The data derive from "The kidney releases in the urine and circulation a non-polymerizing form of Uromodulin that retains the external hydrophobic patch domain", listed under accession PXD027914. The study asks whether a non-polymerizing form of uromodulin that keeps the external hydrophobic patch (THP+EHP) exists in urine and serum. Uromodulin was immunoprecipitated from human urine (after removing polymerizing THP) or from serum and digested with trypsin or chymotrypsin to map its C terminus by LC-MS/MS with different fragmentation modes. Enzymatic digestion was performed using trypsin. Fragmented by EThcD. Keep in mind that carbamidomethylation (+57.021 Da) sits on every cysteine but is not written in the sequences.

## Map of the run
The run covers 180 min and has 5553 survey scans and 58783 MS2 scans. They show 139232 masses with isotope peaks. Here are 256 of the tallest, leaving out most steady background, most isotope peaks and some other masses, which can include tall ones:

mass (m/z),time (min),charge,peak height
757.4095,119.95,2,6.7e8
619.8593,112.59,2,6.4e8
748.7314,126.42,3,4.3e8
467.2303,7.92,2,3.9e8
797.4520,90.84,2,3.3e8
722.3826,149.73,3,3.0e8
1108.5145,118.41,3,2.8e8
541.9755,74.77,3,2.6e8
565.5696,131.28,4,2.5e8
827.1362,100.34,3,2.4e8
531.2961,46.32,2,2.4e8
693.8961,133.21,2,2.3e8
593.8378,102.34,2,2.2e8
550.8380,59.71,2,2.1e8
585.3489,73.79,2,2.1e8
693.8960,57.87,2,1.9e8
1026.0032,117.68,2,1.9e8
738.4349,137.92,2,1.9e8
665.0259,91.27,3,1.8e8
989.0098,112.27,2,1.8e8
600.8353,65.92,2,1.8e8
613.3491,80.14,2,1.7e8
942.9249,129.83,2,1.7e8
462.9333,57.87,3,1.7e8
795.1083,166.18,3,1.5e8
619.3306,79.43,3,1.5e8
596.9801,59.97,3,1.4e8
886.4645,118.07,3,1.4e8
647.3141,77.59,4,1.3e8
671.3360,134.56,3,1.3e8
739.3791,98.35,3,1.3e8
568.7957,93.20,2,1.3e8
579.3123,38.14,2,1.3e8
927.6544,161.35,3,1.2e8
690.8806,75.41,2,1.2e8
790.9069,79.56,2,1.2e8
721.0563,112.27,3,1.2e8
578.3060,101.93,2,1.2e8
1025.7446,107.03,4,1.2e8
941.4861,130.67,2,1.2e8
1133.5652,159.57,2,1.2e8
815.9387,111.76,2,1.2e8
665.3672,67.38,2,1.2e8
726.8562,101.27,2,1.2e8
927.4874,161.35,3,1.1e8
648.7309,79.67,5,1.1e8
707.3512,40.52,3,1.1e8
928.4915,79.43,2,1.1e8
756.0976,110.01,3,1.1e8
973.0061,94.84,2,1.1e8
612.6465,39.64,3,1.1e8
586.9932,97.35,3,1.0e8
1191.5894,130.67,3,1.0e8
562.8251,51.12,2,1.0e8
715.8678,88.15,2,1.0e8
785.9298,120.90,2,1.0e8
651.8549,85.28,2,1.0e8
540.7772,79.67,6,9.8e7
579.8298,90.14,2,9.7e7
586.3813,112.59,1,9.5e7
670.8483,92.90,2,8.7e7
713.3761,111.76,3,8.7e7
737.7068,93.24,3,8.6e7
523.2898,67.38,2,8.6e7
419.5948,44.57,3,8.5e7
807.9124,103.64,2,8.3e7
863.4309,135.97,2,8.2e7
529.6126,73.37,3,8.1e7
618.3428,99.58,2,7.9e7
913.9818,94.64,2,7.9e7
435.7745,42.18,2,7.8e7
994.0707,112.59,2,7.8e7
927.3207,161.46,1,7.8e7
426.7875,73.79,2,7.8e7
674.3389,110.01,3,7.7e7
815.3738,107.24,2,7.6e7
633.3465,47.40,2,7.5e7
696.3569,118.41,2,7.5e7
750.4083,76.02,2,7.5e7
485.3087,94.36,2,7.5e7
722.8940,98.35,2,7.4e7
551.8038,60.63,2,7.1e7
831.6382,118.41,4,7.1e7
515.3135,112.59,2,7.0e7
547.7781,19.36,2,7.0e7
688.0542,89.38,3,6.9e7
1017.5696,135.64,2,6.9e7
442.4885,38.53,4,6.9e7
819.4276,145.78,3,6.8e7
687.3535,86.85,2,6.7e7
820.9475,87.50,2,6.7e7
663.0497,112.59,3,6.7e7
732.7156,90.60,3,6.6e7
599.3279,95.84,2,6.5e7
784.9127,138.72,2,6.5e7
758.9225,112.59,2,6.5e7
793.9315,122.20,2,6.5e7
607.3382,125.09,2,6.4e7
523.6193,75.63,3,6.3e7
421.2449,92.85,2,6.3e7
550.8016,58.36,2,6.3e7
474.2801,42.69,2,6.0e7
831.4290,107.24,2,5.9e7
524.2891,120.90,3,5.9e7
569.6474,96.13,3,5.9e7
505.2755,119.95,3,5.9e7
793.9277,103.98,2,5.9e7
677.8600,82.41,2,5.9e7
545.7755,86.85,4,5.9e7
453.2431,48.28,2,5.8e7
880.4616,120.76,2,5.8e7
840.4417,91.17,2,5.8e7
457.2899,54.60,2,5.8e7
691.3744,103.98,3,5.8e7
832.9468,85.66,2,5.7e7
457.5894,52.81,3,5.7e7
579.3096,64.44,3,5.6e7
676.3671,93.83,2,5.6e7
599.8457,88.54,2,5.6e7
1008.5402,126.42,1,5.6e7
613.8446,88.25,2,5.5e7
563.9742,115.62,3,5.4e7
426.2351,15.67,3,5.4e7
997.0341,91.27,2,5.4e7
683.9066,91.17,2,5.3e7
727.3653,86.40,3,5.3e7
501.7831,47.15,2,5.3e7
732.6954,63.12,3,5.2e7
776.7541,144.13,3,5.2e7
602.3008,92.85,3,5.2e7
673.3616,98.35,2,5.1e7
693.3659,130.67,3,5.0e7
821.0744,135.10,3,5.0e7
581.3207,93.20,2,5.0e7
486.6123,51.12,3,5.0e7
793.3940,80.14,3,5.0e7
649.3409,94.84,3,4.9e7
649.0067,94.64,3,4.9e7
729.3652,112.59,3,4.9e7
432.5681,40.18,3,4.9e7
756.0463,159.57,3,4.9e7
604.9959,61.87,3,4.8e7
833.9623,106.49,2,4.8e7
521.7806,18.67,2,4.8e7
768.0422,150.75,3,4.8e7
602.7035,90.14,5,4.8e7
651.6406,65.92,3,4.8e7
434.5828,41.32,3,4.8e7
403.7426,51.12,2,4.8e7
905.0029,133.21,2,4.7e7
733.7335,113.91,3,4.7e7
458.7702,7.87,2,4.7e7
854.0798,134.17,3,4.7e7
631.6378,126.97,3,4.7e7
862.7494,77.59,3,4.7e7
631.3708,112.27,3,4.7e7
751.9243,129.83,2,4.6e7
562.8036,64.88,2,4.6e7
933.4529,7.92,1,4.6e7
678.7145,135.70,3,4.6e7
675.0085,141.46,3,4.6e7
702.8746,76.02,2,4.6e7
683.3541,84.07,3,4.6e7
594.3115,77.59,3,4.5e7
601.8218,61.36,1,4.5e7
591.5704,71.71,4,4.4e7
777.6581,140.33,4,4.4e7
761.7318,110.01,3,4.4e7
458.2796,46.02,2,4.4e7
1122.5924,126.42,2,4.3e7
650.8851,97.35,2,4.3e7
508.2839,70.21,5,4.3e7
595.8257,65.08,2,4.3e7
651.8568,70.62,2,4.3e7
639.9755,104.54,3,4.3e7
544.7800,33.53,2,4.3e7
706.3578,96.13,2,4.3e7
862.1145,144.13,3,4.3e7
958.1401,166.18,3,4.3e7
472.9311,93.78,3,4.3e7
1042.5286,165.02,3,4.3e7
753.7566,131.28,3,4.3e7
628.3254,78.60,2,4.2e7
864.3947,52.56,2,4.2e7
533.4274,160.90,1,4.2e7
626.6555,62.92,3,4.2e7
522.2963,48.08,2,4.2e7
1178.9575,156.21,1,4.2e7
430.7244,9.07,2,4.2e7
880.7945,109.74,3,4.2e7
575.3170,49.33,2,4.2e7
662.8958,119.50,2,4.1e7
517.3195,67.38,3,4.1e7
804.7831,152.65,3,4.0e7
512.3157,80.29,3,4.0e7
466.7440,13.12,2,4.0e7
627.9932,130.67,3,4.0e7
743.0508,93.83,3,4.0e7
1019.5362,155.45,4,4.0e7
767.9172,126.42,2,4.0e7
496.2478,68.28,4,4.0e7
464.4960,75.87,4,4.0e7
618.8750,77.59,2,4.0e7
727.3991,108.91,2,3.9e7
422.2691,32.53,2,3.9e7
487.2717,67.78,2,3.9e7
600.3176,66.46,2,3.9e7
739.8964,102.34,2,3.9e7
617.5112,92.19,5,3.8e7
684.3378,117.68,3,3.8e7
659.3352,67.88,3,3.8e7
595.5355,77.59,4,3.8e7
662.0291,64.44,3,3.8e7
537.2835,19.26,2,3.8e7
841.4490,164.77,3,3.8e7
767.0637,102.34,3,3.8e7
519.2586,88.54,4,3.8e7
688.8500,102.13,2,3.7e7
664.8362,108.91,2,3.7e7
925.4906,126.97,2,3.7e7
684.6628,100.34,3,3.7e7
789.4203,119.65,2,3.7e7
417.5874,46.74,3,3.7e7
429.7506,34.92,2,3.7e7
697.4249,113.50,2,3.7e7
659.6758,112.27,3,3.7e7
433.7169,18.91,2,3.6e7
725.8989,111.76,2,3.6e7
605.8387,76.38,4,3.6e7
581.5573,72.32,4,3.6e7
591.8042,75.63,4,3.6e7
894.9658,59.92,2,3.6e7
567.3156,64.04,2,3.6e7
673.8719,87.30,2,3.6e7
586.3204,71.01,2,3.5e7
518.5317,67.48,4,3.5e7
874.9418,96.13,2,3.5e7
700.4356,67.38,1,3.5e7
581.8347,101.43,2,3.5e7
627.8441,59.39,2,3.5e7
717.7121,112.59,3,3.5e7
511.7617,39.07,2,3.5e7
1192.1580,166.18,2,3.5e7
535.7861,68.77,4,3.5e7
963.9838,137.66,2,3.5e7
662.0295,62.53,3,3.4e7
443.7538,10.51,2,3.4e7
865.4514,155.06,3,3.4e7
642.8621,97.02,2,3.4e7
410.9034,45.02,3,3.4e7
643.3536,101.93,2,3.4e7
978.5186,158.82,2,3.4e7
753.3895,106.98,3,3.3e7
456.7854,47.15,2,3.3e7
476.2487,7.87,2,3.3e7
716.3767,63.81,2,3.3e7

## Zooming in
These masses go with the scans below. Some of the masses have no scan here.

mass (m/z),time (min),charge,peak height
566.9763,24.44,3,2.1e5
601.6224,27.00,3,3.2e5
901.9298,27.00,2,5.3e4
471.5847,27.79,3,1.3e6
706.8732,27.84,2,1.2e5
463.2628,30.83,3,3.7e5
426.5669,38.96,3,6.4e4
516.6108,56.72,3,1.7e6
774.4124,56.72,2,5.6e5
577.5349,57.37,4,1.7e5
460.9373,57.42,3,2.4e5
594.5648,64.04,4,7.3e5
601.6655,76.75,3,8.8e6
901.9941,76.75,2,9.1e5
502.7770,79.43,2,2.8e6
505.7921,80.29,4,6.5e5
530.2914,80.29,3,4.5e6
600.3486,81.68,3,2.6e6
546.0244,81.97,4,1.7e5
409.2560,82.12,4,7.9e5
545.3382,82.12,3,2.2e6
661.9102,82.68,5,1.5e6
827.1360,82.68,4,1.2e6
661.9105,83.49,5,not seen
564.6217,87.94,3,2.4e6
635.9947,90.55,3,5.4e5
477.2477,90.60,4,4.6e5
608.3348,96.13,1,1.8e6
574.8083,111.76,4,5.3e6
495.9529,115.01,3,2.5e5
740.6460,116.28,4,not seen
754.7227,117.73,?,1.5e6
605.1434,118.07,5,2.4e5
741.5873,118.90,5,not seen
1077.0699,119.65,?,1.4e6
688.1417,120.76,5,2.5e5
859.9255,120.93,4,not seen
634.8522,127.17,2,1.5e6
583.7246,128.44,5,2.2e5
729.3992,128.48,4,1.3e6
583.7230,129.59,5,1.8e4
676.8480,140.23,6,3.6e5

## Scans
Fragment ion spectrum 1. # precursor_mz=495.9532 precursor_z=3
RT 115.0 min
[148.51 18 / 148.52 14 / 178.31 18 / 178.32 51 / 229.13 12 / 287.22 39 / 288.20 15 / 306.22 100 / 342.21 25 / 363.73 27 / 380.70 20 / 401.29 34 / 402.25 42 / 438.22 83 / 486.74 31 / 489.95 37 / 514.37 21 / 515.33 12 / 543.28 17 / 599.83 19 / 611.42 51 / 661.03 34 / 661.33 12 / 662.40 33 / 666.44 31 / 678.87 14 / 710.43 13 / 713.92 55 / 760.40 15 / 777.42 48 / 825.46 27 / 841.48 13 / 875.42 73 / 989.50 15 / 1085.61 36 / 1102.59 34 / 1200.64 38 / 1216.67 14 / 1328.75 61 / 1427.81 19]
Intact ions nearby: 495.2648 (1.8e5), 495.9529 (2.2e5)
First choice: LRDLFDDPLLLR (95%)
Peaks accounted for:
  287.22 c2
  288.20 y2
  306.22 y5²⁺
  363.73 y6²⁺
  380.70 b6²⁺
  401.29 y3
  402.25 c3
  438.22 b7²⁺
  486.74 b8²⁺
  489.95 prec-H2O³⁺
  514.37 y4
  515.33 c4
  543.28 b9²⁺
  599.83 b10²⁺
  611.42 y5
  662.40 c5
  678.87 z11²⁺
  710.43 z6
  760.40 b6
  777.42 c6
  825.46 z7
  841.48 y7
  875.42 b7
  989.50 c8
  1085.61 z9
  1102.59 c9
  1200.64 z10
  1328.75 c11

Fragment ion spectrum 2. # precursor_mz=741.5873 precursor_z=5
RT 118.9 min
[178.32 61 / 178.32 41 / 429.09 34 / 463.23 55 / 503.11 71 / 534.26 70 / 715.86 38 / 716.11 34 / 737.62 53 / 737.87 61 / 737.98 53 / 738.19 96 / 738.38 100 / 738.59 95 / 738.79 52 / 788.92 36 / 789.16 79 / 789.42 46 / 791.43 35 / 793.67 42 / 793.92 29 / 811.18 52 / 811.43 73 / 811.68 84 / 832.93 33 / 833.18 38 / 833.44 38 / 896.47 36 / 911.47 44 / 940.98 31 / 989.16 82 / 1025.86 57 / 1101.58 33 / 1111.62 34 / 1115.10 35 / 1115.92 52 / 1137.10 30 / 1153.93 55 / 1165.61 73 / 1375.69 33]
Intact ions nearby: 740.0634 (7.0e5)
First choice: HLIQHTEHEVLNLDKLTYAGNLESLTSIASNSR (90%)
Peaks accounted for:
  463.23 y4
  534.26 y5
  715.86 y14-H2O²⁺
  737.98 prec-H2O⁵⁺
  738.19 prec-NH3⁵⁺
  738.38 prec-NH3⁵⁺ isotope
  738.59 prec-NH3⁵⁺ 2nd isotope
  738.79 prec-NH3⁵⁺ 3rd isotope
  791.43 c13²⁺
  940.98 z18²⁺
  1025.86 y28³⁺
  1101.58 c18²⁺
  1115.92 c30³⁺
  1137.10 c19²⁺
  1153.93 c31³⁺
  1165.61 c20²⁺
  1375.69 z13

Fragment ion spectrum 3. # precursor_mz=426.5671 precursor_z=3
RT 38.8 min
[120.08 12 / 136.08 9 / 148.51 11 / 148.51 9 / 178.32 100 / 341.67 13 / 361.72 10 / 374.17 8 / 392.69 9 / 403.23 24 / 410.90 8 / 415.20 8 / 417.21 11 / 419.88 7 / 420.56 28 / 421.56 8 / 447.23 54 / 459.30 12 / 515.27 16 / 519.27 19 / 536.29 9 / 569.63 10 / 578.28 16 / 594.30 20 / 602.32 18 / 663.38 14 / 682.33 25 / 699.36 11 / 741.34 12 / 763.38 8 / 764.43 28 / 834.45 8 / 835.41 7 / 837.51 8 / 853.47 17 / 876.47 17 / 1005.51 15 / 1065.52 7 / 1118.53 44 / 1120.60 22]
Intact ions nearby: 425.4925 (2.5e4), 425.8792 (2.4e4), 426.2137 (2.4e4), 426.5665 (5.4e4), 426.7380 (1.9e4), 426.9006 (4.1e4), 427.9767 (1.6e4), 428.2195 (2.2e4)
First choice: QKELFTNLER (99%)
Peaks accounted for:
  120.08 b2-H2O²⁺
  403.23 c3
  420.56 prec-H2O³⁺
  515.27 z4
  663.38 c5
  763.38 z6
  764.43 c6
  876.47 z7
  1005.51 z8
  1120.60 c9
Likely interfering peptide: HGIPNYFGSQR/3 at m/z 425.88, with y4 447.23, b5 519.27, y5 594.30, b6 682.33

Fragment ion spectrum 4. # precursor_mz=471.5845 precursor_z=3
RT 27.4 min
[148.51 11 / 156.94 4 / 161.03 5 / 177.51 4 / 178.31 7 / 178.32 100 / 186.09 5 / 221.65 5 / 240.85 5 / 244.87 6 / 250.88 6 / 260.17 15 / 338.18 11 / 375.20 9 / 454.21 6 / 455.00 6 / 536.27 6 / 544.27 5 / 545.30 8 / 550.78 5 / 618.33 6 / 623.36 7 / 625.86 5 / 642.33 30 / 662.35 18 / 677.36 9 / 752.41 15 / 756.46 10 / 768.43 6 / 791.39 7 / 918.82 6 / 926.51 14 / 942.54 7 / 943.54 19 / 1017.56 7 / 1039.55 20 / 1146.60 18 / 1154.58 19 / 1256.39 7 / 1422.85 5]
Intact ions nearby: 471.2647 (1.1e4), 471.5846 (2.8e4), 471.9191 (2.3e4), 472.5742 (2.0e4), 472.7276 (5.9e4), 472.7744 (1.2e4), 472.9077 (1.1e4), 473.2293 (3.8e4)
First choice: KNDTVSEIIEHK (99%)
Peaks accounted for:
  260.17 c2
  375.20 c3
  623.36 z5
  642.33 c11²⁺
  662.35 c6
  752.41 z6
  768.43 y6
  791.39 c7
  1017.56 c9
  1039.55 z9
  1146.60 c10
  1154.58 z10

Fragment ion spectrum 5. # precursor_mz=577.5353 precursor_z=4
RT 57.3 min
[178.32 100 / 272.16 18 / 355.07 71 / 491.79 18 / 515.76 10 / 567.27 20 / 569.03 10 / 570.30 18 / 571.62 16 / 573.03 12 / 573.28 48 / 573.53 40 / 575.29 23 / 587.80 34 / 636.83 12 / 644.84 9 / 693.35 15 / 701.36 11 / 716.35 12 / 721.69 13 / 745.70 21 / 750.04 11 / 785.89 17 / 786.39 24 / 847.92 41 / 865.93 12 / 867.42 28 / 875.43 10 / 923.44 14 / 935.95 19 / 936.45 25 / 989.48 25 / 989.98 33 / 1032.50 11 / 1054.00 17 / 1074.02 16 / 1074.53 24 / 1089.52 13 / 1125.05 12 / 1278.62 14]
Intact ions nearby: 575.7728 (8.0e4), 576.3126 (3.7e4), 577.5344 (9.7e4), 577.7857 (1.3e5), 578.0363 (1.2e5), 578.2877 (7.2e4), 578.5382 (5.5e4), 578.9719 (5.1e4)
First choice: GSLYHYANNLQRPYDPAEAK (99%)
Peaks accounted for:
  515.76 z9²⁺
  567.27 b10²⁺
  573.03 prec-H2O⁴⁺
  573.28 prec-NH3⁴⁺
  573.53 prec-NH3⁴⁺ isotope
  575.29 c5
  587.80 y10²⁺
  693.35 z12²⁺
  701.36 y12²⁺
  716.35 z18³⁺
  721.69 y18³⁺
  785.89 z14²⁺
  786.39 z14²⁺ isotope
  847.92 c14²⁺
  867.42 z15²⁺
  875.43 y15²⁺
  923.44 c8
  935.95 z16²⁺
  936.45 b16-H2O²⁺
  989.48 c17²⁺
  989.98 c17²⁺ isotope
  1054.00 c18²⁺
  1074.02 z18²⁺
  1074.53 z18²⁺ isotope
  1089.52 c19²⁺
  1278.62 c11

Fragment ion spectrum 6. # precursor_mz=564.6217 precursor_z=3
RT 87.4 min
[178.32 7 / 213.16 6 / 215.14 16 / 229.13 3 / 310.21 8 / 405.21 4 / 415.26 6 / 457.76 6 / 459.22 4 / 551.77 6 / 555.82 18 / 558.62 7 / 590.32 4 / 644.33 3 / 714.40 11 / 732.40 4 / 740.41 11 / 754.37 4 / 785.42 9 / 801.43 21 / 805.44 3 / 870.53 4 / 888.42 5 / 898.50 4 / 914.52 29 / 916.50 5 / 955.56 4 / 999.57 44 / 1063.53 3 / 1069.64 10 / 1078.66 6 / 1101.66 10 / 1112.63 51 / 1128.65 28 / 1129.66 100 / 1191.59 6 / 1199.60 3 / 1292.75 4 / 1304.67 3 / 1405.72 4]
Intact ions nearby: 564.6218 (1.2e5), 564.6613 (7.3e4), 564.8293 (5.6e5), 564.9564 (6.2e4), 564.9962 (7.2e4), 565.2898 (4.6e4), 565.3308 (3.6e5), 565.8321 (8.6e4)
First choice: AIEYLPTEEQLTER (90%)
Peaks accounted for:
  405.21 y3
  459.22 b4-H2O
  551.77 y9²⁺
  558.62 prec-H2O³⁺
  590.32 b5
  754.37 y12²⁺
  805.44 c7
  888.42 z7
  1063.53 c9
  1191.59 c10
  1199.60 z10
  1304.67 c11
  1405.72 c12
Likely interfering peptide: LTISPDLIEK/2 at m/z 564.83, with b2 215.14, b4 415.26, y6 714.40, y7 801.43, y8 914.52

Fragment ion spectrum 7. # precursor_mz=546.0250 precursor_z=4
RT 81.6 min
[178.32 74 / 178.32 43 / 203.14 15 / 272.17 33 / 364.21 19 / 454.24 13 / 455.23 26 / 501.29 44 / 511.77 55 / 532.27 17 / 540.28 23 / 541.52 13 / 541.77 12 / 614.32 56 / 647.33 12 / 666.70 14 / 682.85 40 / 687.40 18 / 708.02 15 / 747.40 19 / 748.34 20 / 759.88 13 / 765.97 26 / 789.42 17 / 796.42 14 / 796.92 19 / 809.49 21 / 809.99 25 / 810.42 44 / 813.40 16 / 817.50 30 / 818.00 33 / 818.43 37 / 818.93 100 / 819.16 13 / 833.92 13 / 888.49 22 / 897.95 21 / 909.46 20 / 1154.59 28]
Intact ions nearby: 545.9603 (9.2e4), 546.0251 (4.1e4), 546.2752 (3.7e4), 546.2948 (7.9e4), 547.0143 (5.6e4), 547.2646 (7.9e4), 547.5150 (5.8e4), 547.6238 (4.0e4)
First choice: KVIDVDDFSKEELMQAEGK (90%)
Peaks accounted for:
  532.27 y5
  541.52 prec-H2O⁴⁺
  541.77 prec-NH3⁴⁺
  647.33 c11²⁺
  687.40 c6
  748.34 z13²⁺
  759.88 b13²⁺
  833.92 c14²⁺
  897.95 c15²⁺

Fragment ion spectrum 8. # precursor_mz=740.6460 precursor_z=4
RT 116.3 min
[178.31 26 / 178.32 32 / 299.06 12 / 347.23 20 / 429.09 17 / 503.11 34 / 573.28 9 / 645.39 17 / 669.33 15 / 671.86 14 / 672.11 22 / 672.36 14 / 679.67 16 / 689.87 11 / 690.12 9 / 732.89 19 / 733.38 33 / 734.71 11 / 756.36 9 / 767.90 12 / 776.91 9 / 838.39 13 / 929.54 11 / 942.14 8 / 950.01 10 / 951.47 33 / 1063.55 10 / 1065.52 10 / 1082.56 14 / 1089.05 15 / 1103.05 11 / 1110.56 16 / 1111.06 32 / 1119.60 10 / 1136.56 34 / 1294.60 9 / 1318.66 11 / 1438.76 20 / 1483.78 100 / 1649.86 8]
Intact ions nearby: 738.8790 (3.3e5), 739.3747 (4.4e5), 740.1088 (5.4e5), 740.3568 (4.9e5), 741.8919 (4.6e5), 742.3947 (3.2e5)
First choice: GFAPAEVDPIGYHAITKLEPLDAPAAAPK (60%)
Peaks accounted for:
  671.86 y26⁴⁺
  672.11 y26⁴⁺ isotope
  672.36 y26⁴⁺ 2nd isotope
  1063.55 z11

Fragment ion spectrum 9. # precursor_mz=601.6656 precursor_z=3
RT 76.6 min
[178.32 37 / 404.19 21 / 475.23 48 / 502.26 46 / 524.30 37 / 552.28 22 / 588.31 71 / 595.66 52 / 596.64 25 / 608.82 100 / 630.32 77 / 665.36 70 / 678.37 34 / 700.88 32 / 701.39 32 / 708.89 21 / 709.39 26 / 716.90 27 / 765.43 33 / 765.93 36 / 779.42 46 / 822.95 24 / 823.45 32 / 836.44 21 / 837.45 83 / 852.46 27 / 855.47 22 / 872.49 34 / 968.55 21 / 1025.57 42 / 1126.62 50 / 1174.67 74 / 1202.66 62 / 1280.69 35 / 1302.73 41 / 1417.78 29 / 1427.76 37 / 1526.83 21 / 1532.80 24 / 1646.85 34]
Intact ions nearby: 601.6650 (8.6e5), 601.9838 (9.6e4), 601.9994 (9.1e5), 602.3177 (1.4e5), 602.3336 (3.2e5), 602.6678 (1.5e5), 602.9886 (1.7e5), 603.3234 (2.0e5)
First choice: AADINQKPIGTGPFVFK (90%); else AADLNQKPIGTGPFVFK (10%)
The sequence fits with Ile and with Leu.
Peaks accounted for, taking the likeliest candidate:
  502.26 c5
  524.30 z4
  595.66 prec-H2O³⁺
  630.32 c6
  678.37 z6
  708.89 z13²⁺
  709.39 z13²⁺ isotope
  716.90 y13²⁺
  765.43 z14²⁺
  765.93 z14²⁺ isotope
  779.42 z7
  822.95 z15²⁺
  823.45 z15²⁺ isotope
  836.44 z8
  837.45 c16²⁺
  852.46 y8
  855.47 c8
  968.55 c9
  1025.57 c10
  1126.62 c11
  1174.67 z11
  1280.69 c13
  1302.73 z12
  1417.78 z13+H
  1427.76 c14
  1526.83 c15

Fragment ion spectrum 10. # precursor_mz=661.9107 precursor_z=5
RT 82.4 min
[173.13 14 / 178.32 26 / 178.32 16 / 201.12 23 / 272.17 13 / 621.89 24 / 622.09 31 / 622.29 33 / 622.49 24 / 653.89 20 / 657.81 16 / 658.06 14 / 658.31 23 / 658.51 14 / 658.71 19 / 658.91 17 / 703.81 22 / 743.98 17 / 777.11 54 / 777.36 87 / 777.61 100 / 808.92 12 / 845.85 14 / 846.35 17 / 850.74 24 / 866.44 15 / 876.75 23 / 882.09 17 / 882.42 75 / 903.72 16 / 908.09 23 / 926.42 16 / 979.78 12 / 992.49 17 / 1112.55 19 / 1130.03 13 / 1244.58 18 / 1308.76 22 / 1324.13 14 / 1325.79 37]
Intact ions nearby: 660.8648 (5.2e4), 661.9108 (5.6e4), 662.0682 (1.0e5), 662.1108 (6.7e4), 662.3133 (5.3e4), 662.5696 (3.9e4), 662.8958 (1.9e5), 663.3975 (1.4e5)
First choice: SIPGILELTHNHGTENDADFAYHNGNTDPR (60%)
Peaks accounted for:
  173.13 a2
  201.12 b2
  272.17 y2
  621.89 y28⁵⁺
  622.09 y28⁵⁺ isotope
  622.29 y28⁵⁺ 2nd isotope
  622.49 y28⁵⁺ 3rd isotope
  658.31 prec-H2O⁵⁺
  658.51 prec-NH3⁵⁺
  658.71 prec-NH3⁵⁺ isotope
  658.91 prec-NH3⁵⁺ 2nd isotope
  703.81 y12²⁺
  808.92 c15²⁺
  845.85 z15²⁺
  846.35 z15²⁺ isotope
  850.74 c23³⁺
  903.72 z24³⁺

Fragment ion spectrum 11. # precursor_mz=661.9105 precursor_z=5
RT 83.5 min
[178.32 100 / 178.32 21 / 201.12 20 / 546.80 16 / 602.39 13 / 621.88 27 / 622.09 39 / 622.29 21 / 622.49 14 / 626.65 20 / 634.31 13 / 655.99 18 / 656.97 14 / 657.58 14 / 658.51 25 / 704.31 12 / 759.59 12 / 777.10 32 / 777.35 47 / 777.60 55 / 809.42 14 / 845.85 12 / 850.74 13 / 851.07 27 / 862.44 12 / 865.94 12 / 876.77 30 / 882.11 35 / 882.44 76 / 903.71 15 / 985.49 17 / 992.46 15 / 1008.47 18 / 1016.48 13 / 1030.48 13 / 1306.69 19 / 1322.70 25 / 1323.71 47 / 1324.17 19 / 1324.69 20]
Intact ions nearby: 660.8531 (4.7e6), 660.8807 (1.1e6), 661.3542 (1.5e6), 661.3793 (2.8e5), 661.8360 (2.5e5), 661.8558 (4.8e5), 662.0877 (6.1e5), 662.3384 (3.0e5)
First choice: SIPGILELTHNHGTENDADFAYHNGNTDPR (60%)
Peaks accounted for:
  201.12 b2
  621.88 y28⁵⁺
  622.09 y28⁵⁺ isotope
  622.29 y28⁵⁺ 2nd isotope
  622.49 y28⁵⁺ 3rd isotope
  658.51 prec-NH3⁵⁺
  845.85 z15²⁺
  850.74 c23³⁺
  851.07 c23³⁺ isotope
  865.94 c16²⁺
  903.71 z24³⁺
  1016.48 c19²⁺

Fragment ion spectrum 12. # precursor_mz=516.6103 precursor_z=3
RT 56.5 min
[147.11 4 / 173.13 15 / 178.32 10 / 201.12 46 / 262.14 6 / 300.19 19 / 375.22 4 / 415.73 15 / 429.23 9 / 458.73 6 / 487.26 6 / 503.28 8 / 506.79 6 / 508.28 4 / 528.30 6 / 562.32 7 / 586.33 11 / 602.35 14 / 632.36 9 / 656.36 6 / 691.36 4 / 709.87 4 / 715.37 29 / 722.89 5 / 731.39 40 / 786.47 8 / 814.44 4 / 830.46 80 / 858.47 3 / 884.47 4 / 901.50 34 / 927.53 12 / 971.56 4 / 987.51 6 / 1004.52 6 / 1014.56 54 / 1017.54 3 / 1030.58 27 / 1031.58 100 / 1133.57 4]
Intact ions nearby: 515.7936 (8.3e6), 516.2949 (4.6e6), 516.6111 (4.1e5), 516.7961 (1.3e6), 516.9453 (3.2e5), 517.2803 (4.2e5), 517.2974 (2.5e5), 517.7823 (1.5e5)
First choice: SKVTEEEIAEVVSK (90%)
Peaks accounted for:
  147.11 y1
  429.23 y8-NH3²⁺
  458.73 b8²⁺
  562.32 c5
  632.36 y6
  691.36 c6
  709.87 c13²⁺
  722.89 z13²⁺
  858.47 z8
  1004.52 c9
  1133.57 c10

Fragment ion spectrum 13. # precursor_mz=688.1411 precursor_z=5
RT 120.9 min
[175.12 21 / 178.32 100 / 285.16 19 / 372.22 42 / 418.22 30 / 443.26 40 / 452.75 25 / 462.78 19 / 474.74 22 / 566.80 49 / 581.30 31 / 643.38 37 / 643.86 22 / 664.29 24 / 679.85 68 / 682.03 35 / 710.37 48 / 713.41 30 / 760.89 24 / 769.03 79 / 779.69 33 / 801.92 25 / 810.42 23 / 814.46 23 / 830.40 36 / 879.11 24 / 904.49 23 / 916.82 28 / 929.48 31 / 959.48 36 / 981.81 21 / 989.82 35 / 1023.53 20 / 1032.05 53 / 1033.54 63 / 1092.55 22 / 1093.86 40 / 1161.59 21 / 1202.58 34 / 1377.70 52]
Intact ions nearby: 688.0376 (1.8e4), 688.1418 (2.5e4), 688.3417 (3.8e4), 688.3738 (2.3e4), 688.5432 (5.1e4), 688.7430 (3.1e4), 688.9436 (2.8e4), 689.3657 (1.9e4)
First choice: no confident match

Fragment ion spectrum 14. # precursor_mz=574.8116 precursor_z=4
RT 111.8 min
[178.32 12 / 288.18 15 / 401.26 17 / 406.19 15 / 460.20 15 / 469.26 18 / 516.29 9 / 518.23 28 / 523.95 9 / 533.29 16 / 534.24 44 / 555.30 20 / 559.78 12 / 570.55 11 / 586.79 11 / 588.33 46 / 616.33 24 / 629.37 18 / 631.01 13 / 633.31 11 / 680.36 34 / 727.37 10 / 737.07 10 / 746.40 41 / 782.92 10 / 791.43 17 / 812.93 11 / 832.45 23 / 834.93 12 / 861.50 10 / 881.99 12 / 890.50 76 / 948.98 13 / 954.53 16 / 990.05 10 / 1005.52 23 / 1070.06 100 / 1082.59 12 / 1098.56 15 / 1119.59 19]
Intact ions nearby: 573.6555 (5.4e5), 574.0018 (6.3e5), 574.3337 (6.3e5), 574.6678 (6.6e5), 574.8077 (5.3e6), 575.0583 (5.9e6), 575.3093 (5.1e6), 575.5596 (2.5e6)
First choice: NRLDIDPLQLEKEVVQACR (45%); else NRIDIDPLQLEKEVVQACR (45%)
The sequence fits with Ile and with Leu.
Peaks accounted for, taking the likeliest candidate:
  288.18 c2
  401.26 c3
  406.19 y3
  469.26 b8²⁺
  516.29 c4
  518.23 z4
  523.95 y13³⁺
  533.29 b9²⁺
  534.24 y4
  555.30 b14³⁺
  559.78 y9²⁺
  570.55 prec-NH3⁴⁺
  588.33 b15³⁺
  616.33 y10²⁺
  629.37 c5
  631.01 b16³⁺
  633.31 y5
  680.36 y11²⁺
  727.37 b6
  782.92 b13²⁺
  791.43 c13²⁺
  832.45 b14²⁺
  834.93 z14²⁺
  881.99 b15²⁺
  890.50 c15²⁺
  948.98 z16²⁺
  954.53 c8
  990.05 c17²⁺
  1005.52 z17²⁺
  1070.06 c18²⁺
  1082.59 c9

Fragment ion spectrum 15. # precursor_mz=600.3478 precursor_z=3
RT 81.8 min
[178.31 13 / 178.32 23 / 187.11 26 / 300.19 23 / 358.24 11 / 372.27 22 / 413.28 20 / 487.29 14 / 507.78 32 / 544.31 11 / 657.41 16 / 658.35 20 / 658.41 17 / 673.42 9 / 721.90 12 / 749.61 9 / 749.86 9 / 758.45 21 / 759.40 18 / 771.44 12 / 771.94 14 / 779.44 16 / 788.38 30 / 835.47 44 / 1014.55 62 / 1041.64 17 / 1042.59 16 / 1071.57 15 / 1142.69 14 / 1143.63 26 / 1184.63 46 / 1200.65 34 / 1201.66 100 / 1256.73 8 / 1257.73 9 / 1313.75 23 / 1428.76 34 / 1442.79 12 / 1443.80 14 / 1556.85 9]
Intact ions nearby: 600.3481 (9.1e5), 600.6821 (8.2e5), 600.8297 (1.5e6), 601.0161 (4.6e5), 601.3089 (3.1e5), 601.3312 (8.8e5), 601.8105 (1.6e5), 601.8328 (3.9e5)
First choice: IQVEGNTAIVTGIDKLK (99%)
Peaks accounted for:
  300.19 y5-NH3²⁺
  358.24 c3
  372.27 z3
  487.29 c4
  544.31 c5
  657.41 z6
  658.35 c6
  658.41 z6+H
  673.42 y6
  721.90 z14²⁺
  758.45 z7
  759.40 c7
  771.44 z15²⁺
  771.94 z15²⁺ isotope
  779.44 y15²⁺
  835.47 c16²⁺
  1041.64 z10
  1042.59 c10
  1142.69 z11
  1143.63 c11
  1200.65 c12
  1256.73 z12
  1257.73 z12 isotope
  1313.75 c13
  1428.76 c14
  1442.79 z14
  1443.80 z14+H
  1556.85 c15

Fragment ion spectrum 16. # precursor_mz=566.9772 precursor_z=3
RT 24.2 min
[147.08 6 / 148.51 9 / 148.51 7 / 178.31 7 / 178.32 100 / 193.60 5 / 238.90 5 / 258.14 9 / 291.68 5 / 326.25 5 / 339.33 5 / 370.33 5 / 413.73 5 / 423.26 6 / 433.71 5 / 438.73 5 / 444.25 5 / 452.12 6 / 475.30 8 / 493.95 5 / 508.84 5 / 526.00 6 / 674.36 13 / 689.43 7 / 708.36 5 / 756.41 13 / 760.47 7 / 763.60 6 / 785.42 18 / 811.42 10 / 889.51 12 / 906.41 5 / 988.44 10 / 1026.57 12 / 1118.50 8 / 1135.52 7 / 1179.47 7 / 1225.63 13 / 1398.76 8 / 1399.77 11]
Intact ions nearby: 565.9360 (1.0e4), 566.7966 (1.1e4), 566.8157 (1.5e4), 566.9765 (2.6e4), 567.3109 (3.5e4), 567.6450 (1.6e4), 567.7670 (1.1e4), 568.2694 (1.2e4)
First choice: RLTSTLAEHSSVVNGK (90%)
Peaks accounted for:
  475.30 c4
  674.36 z7
  689.43 c6
  760.47 c7
  785.42 c15²⁺
  811.42 z8
  889.51 c8
  1026.57 c9
  1225.63 z12
  1398.76 c13
  1399.77 c13 isotope

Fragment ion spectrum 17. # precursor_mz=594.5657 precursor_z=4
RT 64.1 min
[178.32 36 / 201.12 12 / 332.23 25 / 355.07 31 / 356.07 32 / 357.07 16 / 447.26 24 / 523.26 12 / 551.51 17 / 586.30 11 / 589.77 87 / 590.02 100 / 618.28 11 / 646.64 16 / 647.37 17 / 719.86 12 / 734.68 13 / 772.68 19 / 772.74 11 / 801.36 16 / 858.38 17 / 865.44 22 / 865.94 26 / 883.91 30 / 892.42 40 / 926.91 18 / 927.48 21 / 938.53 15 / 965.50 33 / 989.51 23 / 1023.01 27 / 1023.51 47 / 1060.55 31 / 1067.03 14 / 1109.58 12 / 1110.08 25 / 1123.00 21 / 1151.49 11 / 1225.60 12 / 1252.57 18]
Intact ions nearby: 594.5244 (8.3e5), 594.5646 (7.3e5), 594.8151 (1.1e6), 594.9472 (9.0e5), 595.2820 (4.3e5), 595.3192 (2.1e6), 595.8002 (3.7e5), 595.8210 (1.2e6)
First choice: KVSDTVKYDGDYVAVPVNIHR (90%)
Peaks accounted for:
  332.23 c3
  447.26 c4
  647.37 c6
  719.86 z13²⁺
  865.44 z15²⁺
  865.94 z15²⁺ isotope
  927.48 c17²⁺
  938.53 c8
  965.50 z17²⁺
  1023.01 z18²⁺
  1023.51 z18²⁺ isotope
  1109.58 c20²⁺
  1110.08 c20²⁺ isotope
  1225.60 c11

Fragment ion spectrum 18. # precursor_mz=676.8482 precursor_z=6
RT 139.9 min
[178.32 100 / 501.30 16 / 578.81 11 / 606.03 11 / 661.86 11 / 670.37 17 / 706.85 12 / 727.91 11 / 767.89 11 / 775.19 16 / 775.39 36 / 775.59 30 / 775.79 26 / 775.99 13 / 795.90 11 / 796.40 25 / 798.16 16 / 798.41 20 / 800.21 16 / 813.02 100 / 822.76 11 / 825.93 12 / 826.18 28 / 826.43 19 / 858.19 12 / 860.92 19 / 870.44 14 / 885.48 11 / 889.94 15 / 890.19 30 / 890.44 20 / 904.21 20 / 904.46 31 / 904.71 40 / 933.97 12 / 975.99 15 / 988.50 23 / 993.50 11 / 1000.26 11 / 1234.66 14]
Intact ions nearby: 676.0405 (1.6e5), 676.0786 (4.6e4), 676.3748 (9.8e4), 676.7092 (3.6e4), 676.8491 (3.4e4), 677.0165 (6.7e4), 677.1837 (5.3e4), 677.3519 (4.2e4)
First choice: ALIEGEFTKLDNDQELQHWLHAELNKPLDPTDVAR (60%)
Peaks accounted for:
  501.30 c5
  661.86 z12²⁺
  796.40 c14²⁺
  822.76 z21³⁺
  860.92 c15²⁺
  870.44 z8
  1234.66 c11

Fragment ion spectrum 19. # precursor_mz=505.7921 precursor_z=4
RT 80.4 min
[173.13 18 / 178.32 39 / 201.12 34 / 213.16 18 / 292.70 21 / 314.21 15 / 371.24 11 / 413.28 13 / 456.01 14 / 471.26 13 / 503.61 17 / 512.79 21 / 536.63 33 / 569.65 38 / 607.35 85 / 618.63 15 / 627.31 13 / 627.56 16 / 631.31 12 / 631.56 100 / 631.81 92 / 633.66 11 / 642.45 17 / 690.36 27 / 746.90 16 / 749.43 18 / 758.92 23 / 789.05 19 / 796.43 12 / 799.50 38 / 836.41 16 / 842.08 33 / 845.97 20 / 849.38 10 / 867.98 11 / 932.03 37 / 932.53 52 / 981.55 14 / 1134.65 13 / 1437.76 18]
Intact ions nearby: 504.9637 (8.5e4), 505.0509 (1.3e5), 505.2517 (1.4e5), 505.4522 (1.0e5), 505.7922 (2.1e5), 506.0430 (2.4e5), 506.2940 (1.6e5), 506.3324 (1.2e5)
First choice: SILVVIEPEHSESLALKR (90%); else SILVVLEPEHSESLALKR (10%)
The sequence fits with Ile and with Leu.
Peaks accounted for, taking the likeliest candidate:
  173.13 a2
  201.12 b2
  213.16 internal LV
  292.70 z5²⁺
  314.21 b3
  413.28 b4
  503.61 y13³⁺
  512.79 z9²⁺
  536.63 y14³⁺
  569.65 y15³⁺
  607.35 y16³⁺
  642.45 c6
  690.36 z12²⁺
  746.90 z13²⁺
  796.43 z14²⁺
  845.97 z15²⁺
  867.98 c16²⁺
  932.03 c17²⁺
  932.53 c17²⁺ isotope
  1134.65 c10
  1437.76 c13

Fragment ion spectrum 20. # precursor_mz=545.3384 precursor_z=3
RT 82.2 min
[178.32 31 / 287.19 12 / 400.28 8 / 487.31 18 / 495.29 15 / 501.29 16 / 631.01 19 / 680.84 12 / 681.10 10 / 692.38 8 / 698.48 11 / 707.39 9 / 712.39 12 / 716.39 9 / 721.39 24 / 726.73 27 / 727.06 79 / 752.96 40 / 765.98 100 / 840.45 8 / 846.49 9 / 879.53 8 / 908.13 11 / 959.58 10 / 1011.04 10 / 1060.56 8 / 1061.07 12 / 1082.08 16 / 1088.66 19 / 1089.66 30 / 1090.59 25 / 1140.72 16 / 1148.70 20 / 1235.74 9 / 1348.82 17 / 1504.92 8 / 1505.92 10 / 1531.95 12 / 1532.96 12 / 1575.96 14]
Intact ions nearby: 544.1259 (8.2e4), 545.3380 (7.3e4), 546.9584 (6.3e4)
First choice: SKVYTIAVLVGSLRK (99%)
Peaks accounted for:
  287.19 z2
  400.28 z3
  487.31 z4
  495.29 c4
  752.96 c14²⁺
  765.98 z14²⁺
  879.53 c8
  1140.72 z11
  1148.70 c11
  1235.74 c12
  1348.82 c13
  1504.92 c14
  1505.92 c14 isotope
  1531.95 z14+H
  1532.96 z14+H isotope

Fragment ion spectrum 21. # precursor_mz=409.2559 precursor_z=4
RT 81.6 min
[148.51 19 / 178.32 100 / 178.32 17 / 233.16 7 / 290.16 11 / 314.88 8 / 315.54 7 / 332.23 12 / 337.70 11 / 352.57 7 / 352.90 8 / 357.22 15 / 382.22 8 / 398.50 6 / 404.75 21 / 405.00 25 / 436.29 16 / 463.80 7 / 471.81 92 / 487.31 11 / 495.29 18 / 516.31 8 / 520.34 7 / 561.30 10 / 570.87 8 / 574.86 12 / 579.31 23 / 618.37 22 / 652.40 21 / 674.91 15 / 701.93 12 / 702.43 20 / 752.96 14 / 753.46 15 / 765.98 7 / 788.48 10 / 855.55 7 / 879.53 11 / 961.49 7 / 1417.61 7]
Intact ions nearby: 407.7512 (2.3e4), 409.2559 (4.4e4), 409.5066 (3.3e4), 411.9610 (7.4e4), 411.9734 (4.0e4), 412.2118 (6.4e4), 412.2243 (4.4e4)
The same neutral mass as scan 20, in a different charge state. The peaks in common include scan 20's c4, c8, c14²⁺, z4 and z14²⁺.
First choice: SKVYTIAVLVGSLRK (99%)
Peaks accounted for:
  233.16 c2
  290.16 b5²⁺
  314.88 y9³⁺
  332.23 c3
  337.70 b6-H2O²⁺
  352.57 y10³⁺
  352.90 y10³⁺ isotope
  382.22 b7²⁺
  404.75 prec-H2O⁴⁺
  405.00 prec-H2O⁴⁺ isotope
  436.29 y8²⁺
  463.80 z9²⁺
  471.81 y9²⁺
  487.31 z4
  495.29 c4
  520.34 z10²⁺
  561.30 b5-H2O
  570.87 z11²⁺
  574.86 c11²⁺
  579.31 b5
  618.37 c12²⁺
  652.40 z12²⁺
  674.91 c13²⁺
  701.93 z13²⁺
  702.43 z13²⁺ isotope
  752.96 c14²⁺
  753.46 c14²⁺ isotope
  765.98 z14²⁺
  855.55 z8
  879.53 c8

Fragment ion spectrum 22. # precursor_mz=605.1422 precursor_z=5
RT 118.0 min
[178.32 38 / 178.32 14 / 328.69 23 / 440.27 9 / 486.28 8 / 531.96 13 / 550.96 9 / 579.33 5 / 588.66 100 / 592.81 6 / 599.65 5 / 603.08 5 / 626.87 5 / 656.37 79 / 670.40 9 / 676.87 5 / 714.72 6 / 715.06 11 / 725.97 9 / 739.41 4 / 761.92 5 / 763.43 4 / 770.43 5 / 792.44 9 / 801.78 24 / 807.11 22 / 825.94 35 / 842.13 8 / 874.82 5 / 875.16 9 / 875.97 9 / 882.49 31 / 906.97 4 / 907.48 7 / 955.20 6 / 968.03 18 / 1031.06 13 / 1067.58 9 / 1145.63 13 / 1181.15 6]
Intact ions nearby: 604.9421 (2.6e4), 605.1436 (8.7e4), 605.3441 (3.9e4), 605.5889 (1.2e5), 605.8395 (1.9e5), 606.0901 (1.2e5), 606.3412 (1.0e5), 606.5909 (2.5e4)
First choice: not identified

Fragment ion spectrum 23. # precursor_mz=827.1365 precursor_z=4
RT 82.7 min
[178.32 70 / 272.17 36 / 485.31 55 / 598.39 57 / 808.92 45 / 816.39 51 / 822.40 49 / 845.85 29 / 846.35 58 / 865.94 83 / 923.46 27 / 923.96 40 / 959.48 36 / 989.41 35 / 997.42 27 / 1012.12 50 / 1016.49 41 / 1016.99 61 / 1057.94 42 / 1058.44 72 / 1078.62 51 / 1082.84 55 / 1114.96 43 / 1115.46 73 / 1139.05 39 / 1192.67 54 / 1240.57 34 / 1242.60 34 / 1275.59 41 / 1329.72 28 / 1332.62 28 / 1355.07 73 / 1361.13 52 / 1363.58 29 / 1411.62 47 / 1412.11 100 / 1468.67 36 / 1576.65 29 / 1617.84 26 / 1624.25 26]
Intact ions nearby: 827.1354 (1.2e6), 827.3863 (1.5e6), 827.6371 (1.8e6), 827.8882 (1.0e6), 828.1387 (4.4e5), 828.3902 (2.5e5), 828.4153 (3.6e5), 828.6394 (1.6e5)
First choice: SIPGILELTHNHGTENDADFAYHNGNTDPR (90%)
Peaks accounted for:
  272.17 y2
  485.31 c5
  598.39 c6
  808.92 c15²⁺
  845.85 z15²⁺
  846.35 z15²⁺ isotope
  865.94 c16²⁺
  923.46 c17²⁺
  923.96 c17²⁺ isotope
  989.41 z18²⁺
  997.42 y18²⁺
  1012.12 b28³⁺
  1016.49 c19²⁺
  1016.99 c19²⁺ isotope
  1057.94 z19²⁺
  1058.44 z19²⁺ isotope
  1078.62 c10
  1114.96 z20²⁺
  1115.46 z20²⁺ isotope
  1192.67 c11
  1329.72 c12
  1332.62 c24²⁺
  1355.07 z24²⁺
  1361.13 c25²⁺
  1411.62 z25²⁺
  1412.11 z25²⁺ isotope
  1468.67 c27²⁺
  1576.65 z14

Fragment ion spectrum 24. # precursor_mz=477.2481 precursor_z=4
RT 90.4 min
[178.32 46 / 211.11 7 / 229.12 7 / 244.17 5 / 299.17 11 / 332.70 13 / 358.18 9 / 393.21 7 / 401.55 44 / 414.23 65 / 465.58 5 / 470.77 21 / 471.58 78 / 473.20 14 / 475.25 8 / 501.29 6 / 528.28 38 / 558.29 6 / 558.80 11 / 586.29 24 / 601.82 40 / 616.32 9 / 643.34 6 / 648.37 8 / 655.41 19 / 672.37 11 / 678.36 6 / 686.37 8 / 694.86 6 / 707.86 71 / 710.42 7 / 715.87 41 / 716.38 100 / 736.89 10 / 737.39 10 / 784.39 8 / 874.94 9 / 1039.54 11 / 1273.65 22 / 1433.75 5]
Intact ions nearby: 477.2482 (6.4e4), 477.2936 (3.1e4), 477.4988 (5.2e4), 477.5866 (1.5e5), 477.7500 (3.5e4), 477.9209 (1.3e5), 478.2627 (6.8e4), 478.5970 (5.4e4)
First choice: TQLDEIRKDLNEEFR (90%)
Peaks accounted for:
  475.25 c4
  501.29 c8²⁺
  558.80 c9²⁺
  672.37 c11²⁺
  715.87 y11-H2O²⁺
  736.89 c12²⁺
  737.39 c12²⁺ isotope
  784.39 b13-NH3²⁺
  874.94 c14²⁺

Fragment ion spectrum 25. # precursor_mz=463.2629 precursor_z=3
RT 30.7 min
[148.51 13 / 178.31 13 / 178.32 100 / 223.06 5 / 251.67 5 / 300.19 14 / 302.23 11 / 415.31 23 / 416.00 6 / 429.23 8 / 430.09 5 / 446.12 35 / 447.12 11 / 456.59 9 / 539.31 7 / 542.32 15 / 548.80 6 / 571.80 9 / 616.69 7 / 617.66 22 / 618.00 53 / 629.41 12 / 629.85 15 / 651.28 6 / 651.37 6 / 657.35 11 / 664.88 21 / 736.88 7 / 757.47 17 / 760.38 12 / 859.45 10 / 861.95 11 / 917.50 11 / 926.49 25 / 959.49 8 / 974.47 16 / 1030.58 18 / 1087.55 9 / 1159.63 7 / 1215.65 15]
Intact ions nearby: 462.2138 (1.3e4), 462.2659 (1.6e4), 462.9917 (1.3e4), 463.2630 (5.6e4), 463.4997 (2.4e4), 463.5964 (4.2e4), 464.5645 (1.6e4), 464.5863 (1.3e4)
First choice: RKIDVQCLEVK (99%)
Peaks accounted for:
  302.23 c2
  415.31 c3
  429.23 y7-H2O²⁺
  571.80 b9²⁺
  629.41 c5
  629.85 c10²⁺
  757.47 c6
  760.38 z6
  859.45 z7
  917.50 c7
  974.47 z8
  1030.58 c8
  1087.55 z9
  1159.63 c9
  1215.65 z10

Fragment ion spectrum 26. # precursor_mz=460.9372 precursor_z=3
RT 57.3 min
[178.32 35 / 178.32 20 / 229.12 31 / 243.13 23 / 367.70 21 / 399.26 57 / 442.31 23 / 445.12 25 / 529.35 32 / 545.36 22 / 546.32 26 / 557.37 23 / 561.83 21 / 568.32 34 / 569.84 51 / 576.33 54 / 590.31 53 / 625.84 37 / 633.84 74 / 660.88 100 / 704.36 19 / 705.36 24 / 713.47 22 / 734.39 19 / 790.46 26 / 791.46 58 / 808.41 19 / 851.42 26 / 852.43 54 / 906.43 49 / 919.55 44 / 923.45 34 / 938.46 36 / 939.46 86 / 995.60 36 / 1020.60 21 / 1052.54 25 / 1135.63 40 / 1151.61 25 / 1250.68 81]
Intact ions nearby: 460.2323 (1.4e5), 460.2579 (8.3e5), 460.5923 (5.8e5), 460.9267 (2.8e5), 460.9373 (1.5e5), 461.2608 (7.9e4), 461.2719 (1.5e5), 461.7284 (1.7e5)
First choice: IEALIRGPQDIR (90%)
Peaks accounted for:
  243.13 b2
  557.37 c5
  561.83 z10²⁺
  569.84 y10²⁺
  713.47 c6
  995.60 c9
  1250.68 y11-NH3

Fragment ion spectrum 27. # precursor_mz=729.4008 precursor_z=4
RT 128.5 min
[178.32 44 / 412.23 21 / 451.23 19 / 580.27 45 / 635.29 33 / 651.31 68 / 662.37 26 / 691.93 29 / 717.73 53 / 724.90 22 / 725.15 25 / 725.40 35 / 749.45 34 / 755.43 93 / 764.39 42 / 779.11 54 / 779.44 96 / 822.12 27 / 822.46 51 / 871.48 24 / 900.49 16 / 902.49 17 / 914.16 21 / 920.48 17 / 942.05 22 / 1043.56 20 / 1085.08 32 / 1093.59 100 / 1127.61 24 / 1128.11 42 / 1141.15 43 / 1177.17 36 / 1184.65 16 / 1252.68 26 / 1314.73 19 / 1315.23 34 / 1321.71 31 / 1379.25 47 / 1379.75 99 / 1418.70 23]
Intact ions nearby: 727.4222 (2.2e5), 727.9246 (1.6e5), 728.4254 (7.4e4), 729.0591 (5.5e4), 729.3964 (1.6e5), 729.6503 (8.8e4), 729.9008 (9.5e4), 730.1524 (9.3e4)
First choice: SIGHHLKPVLIVADNGLTEGVLAEFER (90%)
Peaks accounted for:
  412.23 c4
  451.23 y3
  580.27 y4
  635.29 z5
  651.31 y5
  662.37 c6
  691.93 c13²⁺
  717.73 b21³⁺
  724.90 prec-H2O⁴⁺
  725.15 prec-NH3⁴⁺
  725.40 prec-NH3⁴⁺ isotope
  749.45 c14²⁺
  755.43 b22³⁺
  764.39 y6
  779.11 b23³⁺
  779.44 b23³⁺ isotope
  822.12 b24³⁺
  822.46 b24³⁺ isotope
  914.16 b26³⁺
  920.48 y8
  942.05 c18²⁺
  1127.61 z21²⁺
  1128.11 z21²⁺ isotope
  1141.15 c22²⁺
  1252.68 z23²⁺
  1314.73 c25²⁺
  1315.23 c25²⁺ isotope
  1379.25 c26²⁺
  1379.75 c26²⁺ isotope
  1418.70 z13

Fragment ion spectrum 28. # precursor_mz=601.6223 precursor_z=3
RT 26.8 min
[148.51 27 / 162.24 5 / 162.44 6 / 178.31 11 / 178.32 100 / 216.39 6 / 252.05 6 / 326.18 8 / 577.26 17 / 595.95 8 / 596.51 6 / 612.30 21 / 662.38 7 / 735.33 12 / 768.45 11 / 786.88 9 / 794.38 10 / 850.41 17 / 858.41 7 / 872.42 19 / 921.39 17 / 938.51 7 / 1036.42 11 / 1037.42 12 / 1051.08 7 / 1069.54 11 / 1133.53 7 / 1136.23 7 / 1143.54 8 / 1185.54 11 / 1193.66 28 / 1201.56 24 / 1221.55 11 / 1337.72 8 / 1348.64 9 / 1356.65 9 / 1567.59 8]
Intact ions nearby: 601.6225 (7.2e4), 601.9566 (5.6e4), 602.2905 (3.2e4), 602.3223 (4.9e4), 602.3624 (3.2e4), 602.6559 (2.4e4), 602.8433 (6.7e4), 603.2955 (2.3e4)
First choice: SQSQSAEDADLAKAEPR (90%)
Peaks accounted for:
  595.95 prec-NH3³⁺
  735.33 c7
  768.45 z7
  794.38 y15²⁺
  850.41 z16²⁺
  858.41 y16²⁺
  921.39 c9
  1036.42 c10
  1037.42 c10 isotope
  1069.54 z10
  1348.64 c13
  1356.65 z13

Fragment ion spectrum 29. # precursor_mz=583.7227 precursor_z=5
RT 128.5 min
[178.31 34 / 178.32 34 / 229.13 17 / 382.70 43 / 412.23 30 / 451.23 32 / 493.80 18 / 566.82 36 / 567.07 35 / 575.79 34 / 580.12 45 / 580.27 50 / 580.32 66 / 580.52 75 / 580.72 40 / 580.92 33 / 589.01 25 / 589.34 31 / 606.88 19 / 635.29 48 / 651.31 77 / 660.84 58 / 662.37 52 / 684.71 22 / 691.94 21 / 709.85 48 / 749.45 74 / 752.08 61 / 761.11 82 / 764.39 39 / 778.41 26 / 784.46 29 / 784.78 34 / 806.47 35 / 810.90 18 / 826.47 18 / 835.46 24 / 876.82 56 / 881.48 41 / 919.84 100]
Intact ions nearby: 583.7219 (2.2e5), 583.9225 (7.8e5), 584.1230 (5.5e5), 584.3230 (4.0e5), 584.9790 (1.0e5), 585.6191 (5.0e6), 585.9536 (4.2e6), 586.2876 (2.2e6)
The same neutral mass as scan 27, at another charge and at about the same time. Recurring here: scan 27's c6, c13²⁺, c14²⁺, y3, y4, y5, y6 and z5.
First choice: SIGHHLKPVLIVADNGLTEGVLAEFER (99%)
Peaks accounted for:
  382.70 y6²⁺
  412.23 c4
  451.23 y3
  493.80 c9²⁺
  575.79 y10²⁺
  580.12 prec-H2O⁵⁺
  580.27 y4
  580.32 prec-NH3⁵⁺
  580.52 prec-NH3⁵⁺ isotope
  580.72 prec-NH3⁵⁺ 2nd isotope
  580.92 prec-NH3⁵⁺ 3rd isotope
  589.01 b17³⁺
  589.34 b17³⁺ isotope
  606.88 c11²⁺
  635.29 z5
  651.31 y5
  660.84 y12²⁺
  662.37 c6
  684.71 b20³⁺
  691.94 c13²⁺
  709.85 z13²⁺
  749.45 c14²⁺
  752.08 z21³⁺
  761.11 c22³⁺
  764.39 y6
  784.78 c23³⁺
  806.47 c15²⁺
  810.90 y15²⁺
  826.47 b16²⁺
  835.46 z23³⁺
  876.82 c25³⁺
  919.84 c26³⁺

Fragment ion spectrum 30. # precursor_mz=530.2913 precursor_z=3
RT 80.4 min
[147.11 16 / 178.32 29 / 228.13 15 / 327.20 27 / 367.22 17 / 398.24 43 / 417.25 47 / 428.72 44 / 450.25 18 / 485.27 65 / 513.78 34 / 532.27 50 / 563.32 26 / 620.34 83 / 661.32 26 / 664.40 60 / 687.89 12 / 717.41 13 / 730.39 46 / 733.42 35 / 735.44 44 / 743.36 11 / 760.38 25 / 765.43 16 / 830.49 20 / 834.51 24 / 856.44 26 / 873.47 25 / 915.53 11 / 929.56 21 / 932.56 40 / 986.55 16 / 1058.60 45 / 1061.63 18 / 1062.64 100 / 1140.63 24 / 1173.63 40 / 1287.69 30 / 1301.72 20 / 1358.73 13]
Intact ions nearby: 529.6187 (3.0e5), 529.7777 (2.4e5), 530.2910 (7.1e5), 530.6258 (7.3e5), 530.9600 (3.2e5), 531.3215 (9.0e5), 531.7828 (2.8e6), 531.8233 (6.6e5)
First choice: VDGKDEVLLGPFATK (99%)
Peaks accounted for:
  147.11 y1
  367.22 y7²⁺
  417.25 c4
  428.72 b8²⁺
  450.25 z4
  485.27 b9²⁺
  513.78 b10²⁺
  532.27 c5
  563.32 y5
  620.34 y6
  661.32 c6
  687.89 y13²⁺
  717.41 z7
  730.39 c14²⁺
  733.42 y7
  743.36 b7
  760.38 c7
  830.49 z8
  856.44 b8
  873.47 c8
  929.56 z9
  986.55 c9
  1058.60 z10
  1140.63 c11
  1173.63 z11
  1287.69 c12
  1301.72 z12
  1358.73 c13

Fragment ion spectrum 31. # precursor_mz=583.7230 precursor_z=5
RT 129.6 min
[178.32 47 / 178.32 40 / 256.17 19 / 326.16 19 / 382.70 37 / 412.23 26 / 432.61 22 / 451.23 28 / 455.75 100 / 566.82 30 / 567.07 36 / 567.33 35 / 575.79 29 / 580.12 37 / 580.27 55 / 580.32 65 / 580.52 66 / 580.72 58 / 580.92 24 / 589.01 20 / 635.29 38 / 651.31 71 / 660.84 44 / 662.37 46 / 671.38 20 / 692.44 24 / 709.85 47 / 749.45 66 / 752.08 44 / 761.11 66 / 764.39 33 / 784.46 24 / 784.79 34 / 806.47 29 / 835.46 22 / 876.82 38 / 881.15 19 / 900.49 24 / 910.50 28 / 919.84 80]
The same precursor as scan 29. Recurring here: scan 29's y6, y6²⁺, y10²⁺, y12²⁺, z5, z13²⁺, z21³⁺ and z23³⁺.
First choice: SIGHHLKPVLIVADNGLTEGVLAEFER (99%)
Peaks accounted for:
  326.16 y5²⁺
  382.70 y6²⁺
  412.23 c4
  451.23 y3
  575.79 y10²⁺
  580.12 prec-H2O⁵⁺
  580.27 y4
  580.32 prec-NH3⁵⁺
  580.52 prec-NH3⁵⁺ isotope
  580.72 prec-NH3⁵⁺ 2nd isotope
  580.92 prec-NH3⁵⁺ 3rd isotope
  589.01 b17³⁺
  635.29 z5
  651.31 y5
  660.84 y12²⁺
  662.37 c6
  671.38 c19³⁺
  709.85 z13²⁺
  749.45 c14²⁺
  752.08 z21³⁺
  761.11 c22³⁺
  764.39 y6
  784.79 c23³⁺
  806.47 c15²⁺
  835.46 z23³⁺
  876.82 c25³⁺
  881.15 z24³⁺
  919.84 c26³⁺

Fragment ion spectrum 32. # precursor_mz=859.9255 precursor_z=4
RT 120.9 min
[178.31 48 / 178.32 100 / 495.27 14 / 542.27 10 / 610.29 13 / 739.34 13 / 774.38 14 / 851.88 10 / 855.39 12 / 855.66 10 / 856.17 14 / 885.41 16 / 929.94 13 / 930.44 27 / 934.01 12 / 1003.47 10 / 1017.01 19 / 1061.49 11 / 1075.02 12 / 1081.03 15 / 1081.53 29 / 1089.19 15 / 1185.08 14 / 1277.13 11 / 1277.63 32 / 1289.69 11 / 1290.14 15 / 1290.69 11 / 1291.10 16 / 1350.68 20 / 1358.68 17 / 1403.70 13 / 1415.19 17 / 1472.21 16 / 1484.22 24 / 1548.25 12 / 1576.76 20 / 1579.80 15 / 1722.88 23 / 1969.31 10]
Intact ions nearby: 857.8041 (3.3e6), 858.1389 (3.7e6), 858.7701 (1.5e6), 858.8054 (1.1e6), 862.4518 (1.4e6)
First choice: GVHPSDELLALPADFHLDSEHALAVPGCQGQR (90%)
Peaks accounted for:
  495.27 c5
  610.29 c6
  739.34 c7
  855.66 prec-NH3⁴⁺
  885.41 z8
  929.94 z17²⁺
  930.44 z17²⁺ isotope
  1003.47 z18²⁺
  1081.03 c20²⁺
  1081.53 c20²⁺ isotope
  1185.08 c22²⁺
  1277.13 c24²⁺
  1277.63 z12
  1403.70 c27²⁺
  1472.21 z27²⁺
  1579.80 c15

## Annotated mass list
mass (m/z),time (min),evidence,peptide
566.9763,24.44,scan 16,RLTSTLAEHSSVVNGK
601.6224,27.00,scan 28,SQSQSAEDADLAKAEPR
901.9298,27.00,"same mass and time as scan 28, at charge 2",SQSQSAEDADLAKAEPR
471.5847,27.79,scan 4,KNDTVSEIIEHK
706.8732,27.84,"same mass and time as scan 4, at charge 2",KNDTVSEIIEHK
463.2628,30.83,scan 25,RKIDVQCLEVK
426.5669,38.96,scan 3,QKELFTNLER
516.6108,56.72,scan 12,SKVTEEEIAEVVSK
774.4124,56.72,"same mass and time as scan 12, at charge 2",SKVTEEEIAEVVSK
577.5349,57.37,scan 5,GSLYHYANNLQRPYDPAEAK
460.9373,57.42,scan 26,IEALIRGPQDIR
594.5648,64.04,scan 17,KVSDTVKYDGDYVAVPVNIHR
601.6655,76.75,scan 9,AADINQKPIGTGPFVFK
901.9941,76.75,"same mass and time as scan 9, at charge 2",AADINQKPIGTGPFVFK
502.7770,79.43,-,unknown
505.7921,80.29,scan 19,SILVVIEPEHSESLALKR
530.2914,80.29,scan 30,VDGKDEVLLGPFATK
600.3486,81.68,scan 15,IQVEGNTAIVTGIDKLK
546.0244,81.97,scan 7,KVIDVDDFSKEELMQAEGK
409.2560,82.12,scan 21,SKVYTIAVLVGSLRK
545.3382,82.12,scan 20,SKVYTIAVLVGSLRK
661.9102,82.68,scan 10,SIPGILELTHNHGTENDADFAYHNGNTDPR (uncertain)
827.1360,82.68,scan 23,SIPGILELTHNHGTENDADFAYHNGNTDPR
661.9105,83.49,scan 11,SIPGILELTHNHGTENDADFAYHNGNTDPR (uncertain)
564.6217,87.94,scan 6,AIEYLPTEEQLTER
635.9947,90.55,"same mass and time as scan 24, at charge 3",TQLDEIRKDLNEEFR
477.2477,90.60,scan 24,TQLDEIRKDLNEEFR
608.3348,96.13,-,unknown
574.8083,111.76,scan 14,NRLDIDPLQLEKEVVQACR (I or L uncertain)
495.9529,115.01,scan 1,LRDLFDDPLLLR
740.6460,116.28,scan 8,GFAPAEVDPIGYHAITKLEPLDAPAAAPK (uncertain)
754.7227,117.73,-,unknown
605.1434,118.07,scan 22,unknown
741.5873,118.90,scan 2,HLIQHTEHEVLNLDKLTYAGNLESLTSIASNSR
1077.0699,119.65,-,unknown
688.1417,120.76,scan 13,unknown
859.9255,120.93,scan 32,GVHPSDELLALPADFHLDSEHALAVPGCQGQR
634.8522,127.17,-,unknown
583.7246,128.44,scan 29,SIGHHLKPVLIVADNGLTEGVLAEFER
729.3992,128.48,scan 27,SIGHHLKPVLIVADNGLTEGVLAEFER
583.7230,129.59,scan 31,SIGHHLKPVLIVADNGLTEGVLAEFER
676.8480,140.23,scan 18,ALIEGEFTKLDNDQELQHWLHAELNKPLDPTDVAR (uncertain)